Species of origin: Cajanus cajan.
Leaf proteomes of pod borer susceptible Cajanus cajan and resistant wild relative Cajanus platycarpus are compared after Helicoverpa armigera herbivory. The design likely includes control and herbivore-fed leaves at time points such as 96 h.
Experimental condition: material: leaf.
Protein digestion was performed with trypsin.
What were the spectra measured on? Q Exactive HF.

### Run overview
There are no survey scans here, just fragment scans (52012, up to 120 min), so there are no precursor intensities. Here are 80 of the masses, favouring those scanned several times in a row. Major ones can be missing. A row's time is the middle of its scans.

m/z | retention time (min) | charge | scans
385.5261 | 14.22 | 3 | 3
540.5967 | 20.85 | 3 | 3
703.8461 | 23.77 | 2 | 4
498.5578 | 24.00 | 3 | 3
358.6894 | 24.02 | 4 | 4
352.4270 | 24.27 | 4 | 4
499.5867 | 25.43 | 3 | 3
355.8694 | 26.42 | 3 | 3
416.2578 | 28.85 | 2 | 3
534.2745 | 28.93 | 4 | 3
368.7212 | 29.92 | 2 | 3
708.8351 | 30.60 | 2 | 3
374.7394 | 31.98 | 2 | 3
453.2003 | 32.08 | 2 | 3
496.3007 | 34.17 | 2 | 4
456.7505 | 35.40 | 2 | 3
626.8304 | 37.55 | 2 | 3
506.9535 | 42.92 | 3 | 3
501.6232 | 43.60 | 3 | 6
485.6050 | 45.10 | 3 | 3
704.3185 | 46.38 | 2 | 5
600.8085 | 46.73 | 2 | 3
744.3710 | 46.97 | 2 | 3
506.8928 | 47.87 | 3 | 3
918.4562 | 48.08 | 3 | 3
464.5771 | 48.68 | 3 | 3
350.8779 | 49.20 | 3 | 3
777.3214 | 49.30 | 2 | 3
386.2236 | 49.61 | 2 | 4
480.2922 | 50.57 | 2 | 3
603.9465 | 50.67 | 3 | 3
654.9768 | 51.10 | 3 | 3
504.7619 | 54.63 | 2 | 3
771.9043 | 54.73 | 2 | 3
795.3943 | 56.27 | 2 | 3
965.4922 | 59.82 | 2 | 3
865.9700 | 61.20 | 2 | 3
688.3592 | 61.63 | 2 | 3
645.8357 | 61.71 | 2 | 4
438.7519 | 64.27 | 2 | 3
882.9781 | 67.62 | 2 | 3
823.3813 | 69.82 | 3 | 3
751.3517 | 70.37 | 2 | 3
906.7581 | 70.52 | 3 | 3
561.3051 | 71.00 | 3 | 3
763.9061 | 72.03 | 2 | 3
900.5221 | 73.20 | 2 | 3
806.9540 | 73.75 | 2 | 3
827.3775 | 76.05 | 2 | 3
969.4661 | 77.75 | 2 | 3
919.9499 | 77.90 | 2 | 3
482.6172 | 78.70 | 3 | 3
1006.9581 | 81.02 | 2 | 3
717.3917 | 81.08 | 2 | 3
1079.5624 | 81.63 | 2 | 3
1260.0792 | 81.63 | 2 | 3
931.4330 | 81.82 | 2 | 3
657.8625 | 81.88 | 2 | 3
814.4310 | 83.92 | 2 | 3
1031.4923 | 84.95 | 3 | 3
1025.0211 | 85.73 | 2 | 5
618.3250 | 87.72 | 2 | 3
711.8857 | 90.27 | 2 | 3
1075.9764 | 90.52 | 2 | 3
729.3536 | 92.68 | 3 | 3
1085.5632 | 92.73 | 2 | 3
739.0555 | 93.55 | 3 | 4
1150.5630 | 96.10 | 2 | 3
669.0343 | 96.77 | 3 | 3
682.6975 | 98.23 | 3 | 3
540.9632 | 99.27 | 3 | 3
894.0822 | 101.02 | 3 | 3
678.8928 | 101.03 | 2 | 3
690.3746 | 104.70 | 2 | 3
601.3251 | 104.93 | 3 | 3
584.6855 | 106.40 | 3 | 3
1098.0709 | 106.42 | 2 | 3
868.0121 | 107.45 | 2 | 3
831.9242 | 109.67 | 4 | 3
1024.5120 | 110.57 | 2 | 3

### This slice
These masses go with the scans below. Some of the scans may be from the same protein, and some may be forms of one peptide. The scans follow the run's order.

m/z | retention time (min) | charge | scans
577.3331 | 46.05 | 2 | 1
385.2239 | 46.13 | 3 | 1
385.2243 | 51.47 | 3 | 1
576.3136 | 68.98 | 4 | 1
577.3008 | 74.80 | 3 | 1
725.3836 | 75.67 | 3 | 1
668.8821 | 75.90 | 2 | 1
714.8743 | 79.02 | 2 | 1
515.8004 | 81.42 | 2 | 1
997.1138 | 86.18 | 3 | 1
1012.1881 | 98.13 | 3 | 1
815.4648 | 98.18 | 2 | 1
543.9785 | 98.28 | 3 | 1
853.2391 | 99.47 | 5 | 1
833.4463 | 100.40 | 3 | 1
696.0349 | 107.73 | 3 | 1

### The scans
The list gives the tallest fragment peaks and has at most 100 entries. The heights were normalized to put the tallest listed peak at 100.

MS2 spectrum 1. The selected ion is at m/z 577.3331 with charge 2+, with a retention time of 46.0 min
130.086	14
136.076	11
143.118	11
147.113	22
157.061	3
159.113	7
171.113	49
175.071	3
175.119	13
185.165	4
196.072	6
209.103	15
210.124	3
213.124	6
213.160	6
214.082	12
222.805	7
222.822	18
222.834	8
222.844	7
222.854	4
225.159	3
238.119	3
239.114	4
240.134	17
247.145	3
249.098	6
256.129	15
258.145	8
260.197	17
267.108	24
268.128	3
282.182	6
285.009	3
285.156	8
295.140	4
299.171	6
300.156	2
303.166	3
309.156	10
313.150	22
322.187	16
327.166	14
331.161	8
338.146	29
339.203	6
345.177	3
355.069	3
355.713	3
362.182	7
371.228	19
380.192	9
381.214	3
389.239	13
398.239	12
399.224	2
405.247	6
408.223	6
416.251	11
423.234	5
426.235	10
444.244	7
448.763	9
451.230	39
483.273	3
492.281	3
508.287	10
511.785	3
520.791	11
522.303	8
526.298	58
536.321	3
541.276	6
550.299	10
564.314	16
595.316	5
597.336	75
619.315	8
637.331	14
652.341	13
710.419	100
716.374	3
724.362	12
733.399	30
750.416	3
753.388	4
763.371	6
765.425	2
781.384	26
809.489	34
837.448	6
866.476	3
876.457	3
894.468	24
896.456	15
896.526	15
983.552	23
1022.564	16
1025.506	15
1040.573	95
Labelled peaks: {"147.113": "y1 +K", "260.197": "y2 +L", "389.239": "y3 +E", "526.298": "y4 +H", "597.336": "y5 +A", "299.171": "y5^2", "710.419": "y6 +I", "355.713": "y6^2", "809.489": "y7 +V", "405.247": "y7^2", "896.526": "y8 +S", "448.763": "y8^2", "983.552": "y9 +S", "492.281": "y9^2", "1040.573": "y10 +G", "520.791": "y10^2", "171.113": "b2 +IG", "258.145": "b3 +S", "345.177": "b4 +S", "444.244": "b5 +V", "765.425": "b8 +IAH", "894.468": "b9 +E", "130.086": "y1-NH3", "371.228": "y3-H2O", "508.287": "y4-H2O", "483.273": "y9-H2O^2", "1022.564": "y10-H2O", "511.785": "y10-H2O^2", "240.134": "b3-H2O", "327.166": "b4-H2O", "426.235": "b5-H2O", "876.457": "b9-H2O", "143.118": "a2", "416.251": "a5", "866.476": "a9", "157.061": "internal SS-H2O", "175.071": "internal SS", "185.165": "internal VI-CO", "209.103": "internal AH", "213.160": "internal VI", "239.114": "internal HE-CO", "249.098": "internal HE-H2O", "267.108": "internal HE", "322.187": "internal IAH", "331.161": "internal GSSV", "338.146": "internal AHE", "362.182": "internal HEL-H2O", "380.192": "internal HEL", "451.230": "internal IAHE"}
Potential peptides: {"IGSSVIAHELK": 0.99}
Protein: Acetyl-CoA carboxylase (KK1_025241, A0A151SDE1)

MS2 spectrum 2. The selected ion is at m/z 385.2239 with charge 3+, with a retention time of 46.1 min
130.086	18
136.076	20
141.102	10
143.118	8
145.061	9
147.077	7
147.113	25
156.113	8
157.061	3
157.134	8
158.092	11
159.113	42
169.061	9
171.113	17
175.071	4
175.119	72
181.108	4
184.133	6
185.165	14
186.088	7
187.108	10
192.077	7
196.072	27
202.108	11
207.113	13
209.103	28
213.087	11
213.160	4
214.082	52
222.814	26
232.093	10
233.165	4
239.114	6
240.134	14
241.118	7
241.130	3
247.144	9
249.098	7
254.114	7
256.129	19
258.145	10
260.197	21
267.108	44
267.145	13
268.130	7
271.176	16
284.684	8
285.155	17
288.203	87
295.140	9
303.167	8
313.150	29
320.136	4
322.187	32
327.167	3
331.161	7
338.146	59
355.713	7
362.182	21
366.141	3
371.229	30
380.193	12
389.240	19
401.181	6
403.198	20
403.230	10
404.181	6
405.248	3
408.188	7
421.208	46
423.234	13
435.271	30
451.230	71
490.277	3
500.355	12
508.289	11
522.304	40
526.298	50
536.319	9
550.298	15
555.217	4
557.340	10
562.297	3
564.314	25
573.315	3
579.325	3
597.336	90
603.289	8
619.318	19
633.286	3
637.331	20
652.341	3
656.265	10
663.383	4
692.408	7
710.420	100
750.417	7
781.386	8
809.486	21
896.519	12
The same neutral mass as scan 1, at another charge and at about the same time. Shared peaks include scan 1's y3, y4, y5, y6, y6^2, y7, y7^2 and y8.
Labelled peaks: {"147.113": "y1 +K", "260.197": "y2 +L", "389.240": "y3 +E", "526.298": "y4 +H", "597.336": "y5 +A", "710.420": "y6 +I", "355.713": "y6^2", "809.486": "y7 +V", "405.248": "y7^2", "896.519": "y8 +S", "171.113": "b2 +IG", "258.145": "b3 +S", "130.086": "y1-NH3", "371.229": "y3-H2O", "508.289": "y4-H2O", "579.325": "y5-H2O", "692.408": "y6-H2O", "240.134": "b3-H2O", "327.167": "b4-H2O", "143.118": "a2", "214.082": "internal GSS-H2O", "232.093": "internal GSS", "320.136": "internal AHE-H2O", "322.187": "internal IAH", "331.161": "internal GSSV", "338.146": "internal AHE", "362.182": "internal HEL-H2O", "380.193": "internal HEL", "451.230": "internal IAHE"}
Potential peptides: {"IGSSVIAHELK": 0.99}
Protein: Acetyl-CoA carboxylase (KK1_025241, A0A151SDE1)

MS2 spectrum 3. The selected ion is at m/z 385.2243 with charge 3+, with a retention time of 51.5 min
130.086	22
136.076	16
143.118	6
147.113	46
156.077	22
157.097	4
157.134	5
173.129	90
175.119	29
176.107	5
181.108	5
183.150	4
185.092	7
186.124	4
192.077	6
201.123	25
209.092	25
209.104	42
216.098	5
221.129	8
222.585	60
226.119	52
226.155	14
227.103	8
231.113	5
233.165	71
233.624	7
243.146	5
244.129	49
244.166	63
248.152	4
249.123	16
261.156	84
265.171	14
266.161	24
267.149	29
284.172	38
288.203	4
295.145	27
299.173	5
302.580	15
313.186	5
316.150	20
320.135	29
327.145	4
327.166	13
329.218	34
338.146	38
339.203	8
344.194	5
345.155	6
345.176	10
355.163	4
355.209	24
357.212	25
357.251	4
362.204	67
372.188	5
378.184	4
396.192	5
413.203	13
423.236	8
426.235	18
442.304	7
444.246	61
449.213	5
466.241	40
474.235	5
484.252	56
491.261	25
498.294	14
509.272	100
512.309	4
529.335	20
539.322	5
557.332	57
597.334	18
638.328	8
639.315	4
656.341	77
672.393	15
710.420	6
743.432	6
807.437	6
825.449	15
The same neutral mass as scan 1, at another charge, but 5 min later. Recurring here: that scan's b4, b5, y1, y5, y5^2 and y6.
Labelled peaks: {"147.113": "y1 +K", "597.334": "y5", "299.173": "y5^2", "710.420": "y6 +I", "345.176": "b4", "444.246": "b5 +V", "557.332": "b6 +I", "130.086": "y1-NH3", "509.272": "y4-NH3", "327.166": "b4-H2O", "426.235": "b5-H2O", "539.322": "b6-H2O", "143.118": "a2", "529.335": "a6"}
Potential peptides: {"IGSSVIAHELK": 0.90}
Protein: Acetyl-CoA carboxylase (KK1_025241, A0A151SDE1)

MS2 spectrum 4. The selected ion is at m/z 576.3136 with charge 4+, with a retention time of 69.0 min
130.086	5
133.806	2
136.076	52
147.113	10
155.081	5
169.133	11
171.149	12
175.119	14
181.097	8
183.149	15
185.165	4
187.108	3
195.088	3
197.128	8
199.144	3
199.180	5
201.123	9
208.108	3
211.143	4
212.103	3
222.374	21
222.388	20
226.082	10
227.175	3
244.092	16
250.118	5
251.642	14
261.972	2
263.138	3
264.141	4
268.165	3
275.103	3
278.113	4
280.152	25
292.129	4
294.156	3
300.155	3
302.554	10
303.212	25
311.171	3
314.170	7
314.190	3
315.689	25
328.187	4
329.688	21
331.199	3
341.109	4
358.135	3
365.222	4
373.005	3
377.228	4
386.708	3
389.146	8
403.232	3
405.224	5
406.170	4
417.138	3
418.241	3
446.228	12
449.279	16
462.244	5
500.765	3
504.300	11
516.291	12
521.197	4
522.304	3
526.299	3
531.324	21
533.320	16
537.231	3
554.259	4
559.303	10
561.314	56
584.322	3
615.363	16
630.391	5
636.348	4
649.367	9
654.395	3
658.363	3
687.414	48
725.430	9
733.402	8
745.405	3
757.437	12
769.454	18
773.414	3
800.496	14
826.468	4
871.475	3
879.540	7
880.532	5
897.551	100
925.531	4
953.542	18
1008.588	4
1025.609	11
Labelled peaks: {"147.113": "y1 +K", "303.212": "y2 +R", "418.241": "y3 +D", "531.324": "y4 +I", "630.391": "y5 +V", "687.414": "y6 +G", "800.496": "y7 +L", "897.551": "y8 +P", "449.279": "y8^2", "1025.609": "y9 +Q", "155.081": "b2 +GP", "268.165": "b3 +L", "405.224": "b4 +H", "462.244": "b5 +G", "561.314": "b6 +V", "658.363": "b7 +P", "329.688": "b7^2", "757.437": "b8 +V", "871.475": "b9 +N", "500.765": "b10^2 +E", "130.086": "y1-NH3", "879.540": "y8-H2O", "880.532": "y8-NH3", "1008.588": "y9-NH3", "504.300": "y9-H2O^2", "377.228": "a4", "533.320": "a6", "169.133": "internal VP-CO", "183.149": "internal PL-CO", "195.088": "internal HG", "197.128": "internal VP", "211.143": "internal PL", "226.082": "internal NE-H2O", "244.092": "internal NE", "250.118": "internal NY-CO", "278.113": "internal NY", "292.129": "internal YQ", "294.156": "internal HGV", "311.171": "internal PVN", "328.187": "internal VID", "358.135": "internal NEN", "406.170": "internal NYQ", "521.197": "internal NENY", "554.259": "internal PVNEN", "136.076": "imm Y"}
Potential peptides: {"GPLHGVPVNENYQPLGVIDRK": 0.99}
Protein: Acetyl-CoA carboxylase (KK1_025241, A0A151SDE1)

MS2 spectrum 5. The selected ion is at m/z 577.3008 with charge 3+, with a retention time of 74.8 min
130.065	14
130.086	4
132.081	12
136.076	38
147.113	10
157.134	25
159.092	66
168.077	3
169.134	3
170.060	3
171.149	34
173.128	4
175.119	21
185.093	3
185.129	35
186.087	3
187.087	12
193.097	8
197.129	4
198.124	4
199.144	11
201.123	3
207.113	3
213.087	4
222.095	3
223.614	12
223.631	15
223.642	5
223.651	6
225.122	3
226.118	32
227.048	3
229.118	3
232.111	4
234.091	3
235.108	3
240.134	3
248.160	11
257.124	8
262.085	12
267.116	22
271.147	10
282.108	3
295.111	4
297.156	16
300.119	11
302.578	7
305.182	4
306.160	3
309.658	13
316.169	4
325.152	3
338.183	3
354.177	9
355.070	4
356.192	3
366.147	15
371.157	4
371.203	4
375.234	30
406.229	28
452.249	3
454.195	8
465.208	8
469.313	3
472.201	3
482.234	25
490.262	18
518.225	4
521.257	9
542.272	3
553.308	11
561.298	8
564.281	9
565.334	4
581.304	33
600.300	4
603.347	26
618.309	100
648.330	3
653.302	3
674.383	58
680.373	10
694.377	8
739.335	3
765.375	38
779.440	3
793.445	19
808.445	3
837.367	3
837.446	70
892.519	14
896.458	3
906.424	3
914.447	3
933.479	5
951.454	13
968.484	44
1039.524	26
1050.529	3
Labelled peaks: {"147.113": "y1 +K", "248.160": "y2 +T", "406.229": "y4 +SA", "521.257": "y5 +D", "618.309": "y6 +P", "309.658": "y6^2", "765.375": "y7 +F", "951.454": "y8 +W", "1050.529": "y9 +V", "199.144": "b2 +VV", "680.373": "b7", "779.440": "b8 +V", "130.086": "y1-NH3", "600.300": "y6-H2O", "171.149": "a2", "257.124": "internal QAG", "282.108": "internal PDS-H2O", "297.156": "internal PQA", "300.119": "internal PDS", "354.177": "internal PQAG", "356.192": "internal AGQV", "371.157": "internal PDSA", "472.201": "internal PDSAT", "482.234": "internal PQAGQ", "581.304": "internal PQAGQV", "159.092": "imm W"}
Potential peptides: {"VVPQAGQVWFPDSATK": 0.99}
Protein: Acetyl-CoA carboxylase (KK1_025241, A0A151SDE1)

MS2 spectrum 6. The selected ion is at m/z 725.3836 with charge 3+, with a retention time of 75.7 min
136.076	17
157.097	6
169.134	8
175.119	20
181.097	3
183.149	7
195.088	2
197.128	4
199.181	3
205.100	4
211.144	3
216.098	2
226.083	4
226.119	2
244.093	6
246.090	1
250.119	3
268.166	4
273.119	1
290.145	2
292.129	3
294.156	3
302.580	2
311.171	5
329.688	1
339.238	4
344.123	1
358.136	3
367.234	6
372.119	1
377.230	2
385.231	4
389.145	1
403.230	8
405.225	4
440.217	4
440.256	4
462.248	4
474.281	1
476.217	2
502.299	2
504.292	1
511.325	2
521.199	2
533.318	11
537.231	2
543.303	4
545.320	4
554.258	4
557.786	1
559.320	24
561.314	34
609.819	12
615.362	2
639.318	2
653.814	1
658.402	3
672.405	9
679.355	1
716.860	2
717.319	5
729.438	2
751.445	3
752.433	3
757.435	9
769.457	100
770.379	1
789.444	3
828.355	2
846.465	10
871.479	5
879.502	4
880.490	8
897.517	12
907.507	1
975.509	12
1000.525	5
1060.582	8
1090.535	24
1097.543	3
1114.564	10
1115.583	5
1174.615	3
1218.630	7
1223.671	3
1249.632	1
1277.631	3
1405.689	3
Against scan 4, this peptide measures about 128.10 Da lighter. The peaks in common include scan 4's b3, b4, b5, b6, b7^2, b8 and b9. Shifted by that mass: scan 4's y2 to 175.119 (y1 here), y3 to 290.145 (y2 here), y4 to 403.230 (y3 here), y5 to 502.299 (y4 here), y6 to 559.320 (y5 here).
Labelled peaks: {"175.119": "y1 +R", "290.145": "y2 +D", "403.230": "y3 +I", "502.299": "y4 +V", "559.320": "y5 +G", "672.405": "y6 +L", "769.457": "y7 +P", "385.231": "y7^2", "897.517": "y8 +Q", "1060.582": "y9 +Y", "1174.615": "y10 +N", "268.166": "b3 +GPL", "405.225": "b4 +H", "462.248": "b5 +G", "561.314": "b6 +V", "329.688": "b7^2 +P", "757.435": "b8 +V", "871.479": "b9 +N", "1000.525": "b10 +E", "1114.564": "b11 +N", "557.786": "b11^2", "1277.631": "b12 +Y", "639.318": "b12^2", "1405.689": "b13 +Q", "273.119": "y2-NH3", "751.445": "y7-H2O", "752.433": "y7-NH3", "879.502": "y8-H2O", "880.490": "y8-NH3", "440.256": "y8-H2O^2", "543.303": "b6-H2O", "1097.543": "b11-NH3", "377.230": "a4", "533.318": "a6", "729.438": "a8", "1249.632": "a12", "157.097": "internal GV", "169.134": "internal VP-CO", "183.149": "internal PL-CO", "195.088": "internal HG", "197.128": "internal VP", "211.144": "internal PL", "216.098": "internal NE-CO", "226.083": "internal NE-H2O", "226.119": "internal QP", "244.093": "internal NE", "292.129": "internal YQ", "294.156": "internal HGV", "311.171": "internal PVN", "358.136": "internal NEN", "367.234": "internal PLGV", "440.217": "internal PVNE", "504.292": "internal PLHGV", "521.199": "internal NENY", "554.258": "internal PVNEN", "717.319": "internal PVNENY", "136.076": "imm Y"}
Potential peptides: {"GPLHGVPVNENYQPLGVIDR": 0.99}
Protein: Acetyl-CoA carboxylase (KK1_025241, A0A151SDE1)

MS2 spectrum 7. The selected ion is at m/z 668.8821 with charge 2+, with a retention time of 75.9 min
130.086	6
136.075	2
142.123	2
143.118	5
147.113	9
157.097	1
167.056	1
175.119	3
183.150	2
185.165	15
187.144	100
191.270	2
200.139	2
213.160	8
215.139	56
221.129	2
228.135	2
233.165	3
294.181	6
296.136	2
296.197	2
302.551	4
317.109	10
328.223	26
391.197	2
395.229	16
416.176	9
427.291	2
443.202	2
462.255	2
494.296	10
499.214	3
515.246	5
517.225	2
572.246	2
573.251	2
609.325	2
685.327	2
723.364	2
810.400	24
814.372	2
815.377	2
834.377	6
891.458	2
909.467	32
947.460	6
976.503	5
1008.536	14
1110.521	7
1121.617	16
Labelled peaks: {"147.113": "y1 +K", "294.181": "y2 +F", "395.229": "y3 +T", "494.296": "y4 +V", "609.325": "y5 +D", "723.364": "y6 +N", "810.400": "y7 +S", "909.467": "y8 +V", "1008.536": "y9 +V", "1121.617": "y10 +L", "215.139": "b2 +TI", "328.223": "b3 +L", "427.291": "b4 +V", "130.086": "y1-NH3", "891.458": "y8-H2O", "187.144": "a2", "185.165": "internal LV-CO", "213.160": "internal LV", "317.109": "internal SND", "416.176": "internal VSND"}
Potential peptides: {"TILVVSNDVTFK picked at isotope +1": 0.99}
Protein: Acetyl-CoA carboxylase (KK1_025241, A0A151SDE1)

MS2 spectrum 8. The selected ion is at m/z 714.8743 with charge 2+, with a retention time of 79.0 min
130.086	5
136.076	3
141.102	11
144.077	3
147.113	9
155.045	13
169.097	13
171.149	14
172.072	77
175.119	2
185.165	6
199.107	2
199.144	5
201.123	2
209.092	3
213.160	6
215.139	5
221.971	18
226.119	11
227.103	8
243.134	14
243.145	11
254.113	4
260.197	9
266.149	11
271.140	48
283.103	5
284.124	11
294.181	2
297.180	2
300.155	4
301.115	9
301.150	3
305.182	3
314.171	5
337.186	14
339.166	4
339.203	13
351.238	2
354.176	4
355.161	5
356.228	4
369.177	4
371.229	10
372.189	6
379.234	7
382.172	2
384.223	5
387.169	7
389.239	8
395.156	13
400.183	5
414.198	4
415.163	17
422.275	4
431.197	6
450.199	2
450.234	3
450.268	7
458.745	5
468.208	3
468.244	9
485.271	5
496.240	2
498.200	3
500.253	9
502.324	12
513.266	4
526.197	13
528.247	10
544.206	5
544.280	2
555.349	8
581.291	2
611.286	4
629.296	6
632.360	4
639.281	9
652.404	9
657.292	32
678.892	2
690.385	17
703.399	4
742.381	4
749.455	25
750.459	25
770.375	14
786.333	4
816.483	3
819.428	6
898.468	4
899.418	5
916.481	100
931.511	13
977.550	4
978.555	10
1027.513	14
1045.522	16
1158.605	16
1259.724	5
Labelled peaks: {"147.113": "y1 +K", "260.197": "y2 +I", "389.239": "y3 +E", "502.324": "y4 +I", "690.385": "y6 +GM", "819.428": "y7 +E", "916.481": "y8 +P", "458.745": "y8^2", "1045.522": "y9 +E", "1158.605": "y10 +L", "172.072": "b2 +GN", "271.140": "b3 +V", "384.223": "b4 +L", "513.266": "b5 +E", "130.086": "y1-NH3", "371.229": "y3-H2O", "337.186": "y6-NH3^2", "898.468": "y8-H2O", "450.234": "y8-NH3^2", "1027.513": "y9-H2O", "155.045": "b2-NH3", "254.113": "b3-NH3", "496.240": "b5-NH3", "144.077": "a2", "243.145": "a3", "356.228": "a4", "485.271": "a5", "185.165": "internal VL-CO", "199.107": "internal EP-CO", "209.092": "internal EP-H2O", "213.160": "internal VL", "215.139": "internal LE-CO", "227.103": "internal EP", "243.134": "internal LE", "284.124": "internal PEG", "415.163": "internal PEGM", "431.197": "internal EGMI", "528.247": "internal PEGMI", "657.292": "internal PEGMIE"}
Potential peptides: {"GNVLEPEGMIEIK": 0.99}
Protein: Acetyl-CoA carboxylase (KK1_025241, A0A151SDE1)
Apparently also in the isolation window: APPAIPMPPPPLTK (2+), giving b2 169.097, b3 266.149, b5 450.268, y5 555.349, y6 652.404, y7 749.455, y9 977.550

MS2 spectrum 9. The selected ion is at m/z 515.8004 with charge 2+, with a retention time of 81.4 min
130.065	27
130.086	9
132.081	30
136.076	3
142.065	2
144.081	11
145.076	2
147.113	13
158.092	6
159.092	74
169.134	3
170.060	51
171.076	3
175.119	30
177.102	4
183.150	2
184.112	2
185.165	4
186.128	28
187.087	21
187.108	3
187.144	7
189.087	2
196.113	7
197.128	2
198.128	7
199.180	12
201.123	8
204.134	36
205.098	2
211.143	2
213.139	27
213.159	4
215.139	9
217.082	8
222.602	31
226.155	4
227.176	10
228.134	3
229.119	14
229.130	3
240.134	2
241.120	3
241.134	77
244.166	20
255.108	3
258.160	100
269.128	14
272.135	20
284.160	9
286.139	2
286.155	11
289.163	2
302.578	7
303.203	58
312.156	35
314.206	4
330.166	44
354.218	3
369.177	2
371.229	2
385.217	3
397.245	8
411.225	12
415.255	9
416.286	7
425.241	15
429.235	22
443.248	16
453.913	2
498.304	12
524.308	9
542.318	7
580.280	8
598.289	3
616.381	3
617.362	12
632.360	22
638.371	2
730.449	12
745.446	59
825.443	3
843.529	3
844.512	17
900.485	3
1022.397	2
Labelled peaks: {"147.113": "y1 +K", "204.134": "y2 +G", "303.203": "y3 +V", "416.286": "y4 +I", "632.360": "y6 +DT", "745.446": "y7 +I", "844.512": "y8 +V", "286.155": "b2 +WV", "130.086": "y1-NH3", "187.108": "y2-NH3", "258.160": "a2", "312.156": "internal IDT-H2O", "314.206": "internal TIV", "330.166": "internal IDT", "371.229": "internal TIVG", "429.235": "internal VIDT", "443.248": "internal IDTI", "159.092": "imm W"}
Potential peptides: {"WVIDTIVGK": 0.99}
Protein: Acetyl-CoA carboxylase (KK1_025241, A0A151SDE1)

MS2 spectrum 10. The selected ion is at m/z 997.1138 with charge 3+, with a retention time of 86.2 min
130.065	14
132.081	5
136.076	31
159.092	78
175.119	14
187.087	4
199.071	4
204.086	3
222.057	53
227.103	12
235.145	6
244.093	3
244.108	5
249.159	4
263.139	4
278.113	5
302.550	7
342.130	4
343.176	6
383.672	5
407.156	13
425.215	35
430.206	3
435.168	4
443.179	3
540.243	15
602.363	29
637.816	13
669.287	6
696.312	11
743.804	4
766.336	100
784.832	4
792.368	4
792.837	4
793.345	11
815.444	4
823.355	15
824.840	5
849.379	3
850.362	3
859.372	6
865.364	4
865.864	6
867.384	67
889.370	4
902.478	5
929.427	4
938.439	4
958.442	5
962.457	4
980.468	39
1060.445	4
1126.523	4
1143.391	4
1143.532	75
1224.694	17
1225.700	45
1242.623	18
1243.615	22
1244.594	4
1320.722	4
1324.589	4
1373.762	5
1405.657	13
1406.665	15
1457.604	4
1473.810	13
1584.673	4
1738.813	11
Labelled peaks: {"175.119": "y1 +R", "425.215": "y3 +YS", "540.243": "y4 +D", "669.287": "y5 +E", "766.336": "y6 +P", "383.672": "y6^2", "867.384": "y7 +T", "980.468": "y8 +L", "1143.532": "y9 +Y", "1405.657": "y11 +YV", "343.176": "b3 +VGW", "430.206": "b4 +S", "889.370": "b8", "1584.673": "b14", "792.837": "b14^2", "849.379": "y7-H2O", "850.362": "y7-NH3", "962.457": "y8-H2O", "929.427": "y15-NH3^2", "865.364": "b15-H2O^2", "865.864": "b15-NH3^2", "227.103": "internal PE", "235.145": "internal YV-CO", "244.108": "internal GW", "263.139": "internal YV", "342.130": "internal PED", "443.179": "internal TPED", "696.312": "internal PEHGFQ", "136.076": "imm Y", "159.092": "imm W", "1406.665": "y11 iso1"}
Potential peptides: {"VGWSEESNPEHGFQYVYLTPEDYSR": 0.99}
Protein: Acetyl-CoA carboxylase (KK1_025241, A0A151SDE1)

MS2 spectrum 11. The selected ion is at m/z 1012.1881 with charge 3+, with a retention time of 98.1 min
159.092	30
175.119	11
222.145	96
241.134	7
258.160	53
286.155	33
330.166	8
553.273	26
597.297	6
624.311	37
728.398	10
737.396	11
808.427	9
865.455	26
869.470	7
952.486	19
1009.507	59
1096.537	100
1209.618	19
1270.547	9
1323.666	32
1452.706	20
Labelled peaks: {"175.119": "y1 +R", "553.273": "y5", "624.311": "y6 +A", "737.396": "y7 +I", "808.427": "y8 +A", "865.455": "y9 +G", "952.486": "y10 +S", "1009.507": "y11 +G", "1096.537": "y12 +S", "1209.618": "y13 +L", "1323.666": "y14 +N", "1452.706": "y15 +E", "286.155": "b2 +WV", "728.398": "b6", "258.160": "a2", "330.166": "internal IDT", "159.092": "imm W"}
Potential peptides: {"WVIDTIVGKEDGLGVENLSGSGAIAGAYSR": 0.90}
Protein: Acetyl-CoA carboxylase (KK1_025241, A0A151SDE1)

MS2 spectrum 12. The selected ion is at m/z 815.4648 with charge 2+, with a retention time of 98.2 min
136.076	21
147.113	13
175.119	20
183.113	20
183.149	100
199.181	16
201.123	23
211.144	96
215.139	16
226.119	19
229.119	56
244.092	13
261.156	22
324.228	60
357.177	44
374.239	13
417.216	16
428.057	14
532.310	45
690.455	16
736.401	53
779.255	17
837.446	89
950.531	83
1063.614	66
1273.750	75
Labelled peaks: {"147.113": "y1 +K", "261.156": "y2 +N", "374.239": "y3 +L", "532.310": "y5 +SA", "736.401": "y7 +GF", "837.446": "y8 +T", "950.531": "y9 +L", "1063.614": "y10 +I", "1273.750": "y12 +PI", "229.119": "b2 +LD", "357.177": "b3 +Q", "201.123": "a2", "183.149": "internal PI-CO", "211.144": "internal PI", "215.139": "internal LT", "226.119": "internal QP", "244.092": "internal DQ", "324.228": "internal PII"}
Potential peptides: {"LDQPIILTGFSALNK": 0.99}
Protein: Acetyl-CoA carboxylase (KK1_025241, A0A151SDE1)

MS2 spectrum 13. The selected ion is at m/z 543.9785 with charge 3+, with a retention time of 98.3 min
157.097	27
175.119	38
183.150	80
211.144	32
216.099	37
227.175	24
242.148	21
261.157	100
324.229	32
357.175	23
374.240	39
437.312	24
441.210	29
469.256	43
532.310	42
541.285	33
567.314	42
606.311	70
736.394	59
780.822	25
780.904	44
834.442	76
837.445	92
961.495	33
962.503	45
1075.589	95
Same neutral mass as scan 12, in a different charge state and at about the same time. Shared peaks include that scan's b3, y2, y3, y5, y7 and y8.
Labelled peaks: {"261.157": "y2 +NK", "374.240": "y3 +L", "532.310": "y5 +SA", "736.394": "y7 +GF", "837.445": "y8 +T", "357.175": "b3 +LDQ", "567.314": "b5 +PI", "324.229": "internal PII", "437.312": "internal PIIL"}
Potential peptides: {"LDQPIILTGFSALNK": 0.99}
Protein: Acetyl-CoA carboxylase (KK1_025241, A0A151SDE1)

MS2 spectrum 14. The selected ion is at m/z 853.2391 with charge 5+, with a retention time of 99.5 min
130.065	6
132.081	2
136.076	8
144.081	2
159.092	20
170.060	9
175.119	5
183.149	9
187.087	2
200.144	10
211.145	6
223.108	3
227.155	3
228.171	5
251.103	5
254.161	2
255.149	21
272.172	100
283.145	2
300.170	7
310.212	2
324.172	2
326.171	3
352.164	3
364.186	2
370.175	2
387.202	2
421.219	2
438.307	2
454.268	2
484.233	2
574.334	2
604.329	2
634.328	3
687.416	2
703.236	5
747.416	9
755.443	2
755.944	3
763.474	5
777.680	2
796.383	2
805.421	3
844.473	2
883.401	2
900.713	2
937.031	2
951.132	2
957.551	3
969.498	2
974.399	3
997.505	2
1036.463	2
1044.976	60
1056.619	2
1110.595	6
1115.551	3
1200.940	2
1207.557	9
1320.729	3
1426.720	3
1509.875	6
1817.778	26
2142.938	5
Labelled peaks: {"175.119": "y1 +R", "272.172": "y2 +P", "974.399": "y8", "883.401": "y14^2", "1044.976": "y17^2 +PPE", "1207.557": "y20^2 +PLD", "951.132": "y24^3", "300.170": "b2 +WL", "387.202": "b3 +S", "254.161": "y2-H2O", "370.175": "y3-NH3", "1036.463": "y17-NH3^2", "183.149": "internal IP-CO", "211.145": "internal IP", "223.108": "internal SY-CO", "228.171": "internal VK", "251.103": "internal SY", "310.212": "internal VLP", "326.171": "internal PLD", "364.186": "internal LSY", "421.219": "internal PSHV", "438.307": "internal PIVK", "454.268": "internal KPLD", "703.236": "internal PENSC[Carbamidomethyl]D", "136.076": "imm Y", "159.092": "imm W"}
Potential peptides: {"WLSYIPSHVGGVLPIVKPLDPPERPVEYFPENSC[Carbamidomethyl]DPR picked at isotope +2": 0.90}
Protein: Acetyl-CoA carboxylase (KK1_025241, A0A151SDE1)

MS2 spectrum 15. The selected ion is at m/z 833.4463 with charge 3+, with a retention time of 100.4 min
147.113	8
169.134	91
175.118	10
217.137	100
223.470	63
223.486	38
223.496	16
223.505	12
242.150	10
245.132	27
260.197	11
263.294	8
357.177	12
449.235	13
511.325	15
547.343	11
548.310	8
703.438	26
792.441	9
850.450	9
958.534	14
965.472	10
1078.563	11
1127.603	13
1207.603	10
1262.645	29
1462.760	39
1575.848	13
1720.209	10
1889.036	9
Labelled peaks: {"147.113": "y1 +K", "260.197": "y2 +L", "547.343": "y5 +SSI", "703.438": "y7 +GV", "1262.645": "y12", "1462.760": "y14 +TV", "1575.848": "y15 +L", "1127.603": "y22^2", "245.132": "b2 +IM", "217.137": "a2"}
Potential peptides: {"IMATNGVVHLTVSDDLEGVSSILK": 0.90}
Protein: Acetyl-CoA carboxylase (KK1_025241, A0A151SDE1)

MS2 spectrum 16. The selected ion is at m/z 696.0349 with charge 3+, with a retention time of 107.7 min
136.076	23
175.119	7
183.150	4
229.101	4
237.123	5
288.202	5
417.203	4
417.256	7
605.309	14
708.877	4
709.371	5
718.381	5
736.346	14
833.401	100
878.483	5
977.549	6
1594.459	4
Labelled peaks: {"175.119": "y1 +R", "288.202": "y2 +L", "605.309": "y5 +MGE", "736.346": "y6 +M", "833.401": "y7 +P", "417.203": "y7^2", "878.483": "b7", "977.549": "b8 +V", "237.123": "a2", "229.101": "internal PM", "136.076": "imm Y"}
Potential peptides: {"TYKQPIFVYIPMMGELR": 0.90}
Protein: Acetyl-CoA carboxylase (KK1_025241, A0A151SDE1)

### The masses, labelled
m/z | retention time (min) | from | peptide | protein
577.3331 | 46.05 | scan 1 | IGSSVIAHELK | Acetyl-CoA carboxylase (A0A151SDE1)
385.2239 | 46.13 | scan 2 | IGSSVIAHELK | Acetyl-CoA carboxylase (A0A151SDE1)
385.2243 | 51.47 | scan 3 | IGSSVIAHELK | Acetyl-CoA carboxylase (A0A151SDE1)
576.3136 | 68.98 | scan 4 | GPLHGVPVNENYQPLGVIDRK | Acetyl-CoA carboxylase (A0A151SDE1)
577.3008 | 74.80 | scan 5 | VVPQAGQVWFPDSATK | Acetyl-CoA carboxylase (A0A151SDE1)
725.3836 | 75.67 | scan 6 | GPLHGVPVNENYQPLGVIDR | Acetyl-CoA carboxylase (A0A151SDE1)
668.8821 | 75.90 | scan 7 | TILVVSNDVTFK picked at isotope +1 | Acetyl-CoA carboxylase (A0A151SDE1)
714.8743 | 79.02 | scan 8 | GNVLEPEGMIEIK | Acetyl-CoA carboxylase (A0A151SDE1)
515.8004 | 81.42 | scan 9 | WVIDTIVGK | Acetyl-CoA carboxylase (A0A151SDE1)
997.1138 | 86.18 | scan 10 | VGWSEESNPEHGFQYVYLTPEDYSR | Acetyl-CoA carboxylase (A0A151SDE1)
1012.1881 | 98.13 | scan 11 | WVIDTIVGKEDGLGVENLSGSGAIAGAYSR | Acetyl-CoA carboxylase (A0A151SDE1)
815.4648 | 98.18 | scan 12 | LDQPIILTGFSALNK | Acetyl-CoA carboxylase (A0A151SDE1)
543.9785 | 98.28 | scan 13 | LDQPIILTGFSALNK | Acetyl-CoA carboxylase (A0A151SDE1)
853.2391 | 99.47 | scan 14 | WLSYIPSHVGGVLPIVKPLDPPERPVEYFPENSC[Carbamidomethyl]DPR picked at isotope +2 | Acetyl-CoA carboxylase (A0A151SDE1)
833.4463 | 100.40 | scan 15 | IMATNGVVHLTVSDDLEGVSSILK | Acetyl-CoA carboxylase (A0A151SDE1)
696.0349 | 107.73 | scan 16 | TYKQPIFVYIPMMGELR | Acetyl-CoA carboxylase (A0A151SDE1)

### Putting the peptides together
- Scans 1, 2, 3, 4, 5, 6, 7, 8, 9, 10, 11, 12, 13, 14, 15 and 16: 13 peptides of Acetyl-CoA carboxylase (KK1_025241, A0A151SDE1). These scans cover residues 1504-1524, 1616-1627, 1676-1711, 1719-1748, 1781-1795, 1813-1873, 1946-1961, 2009-2025 and 2051-2063 of its 2250 residues.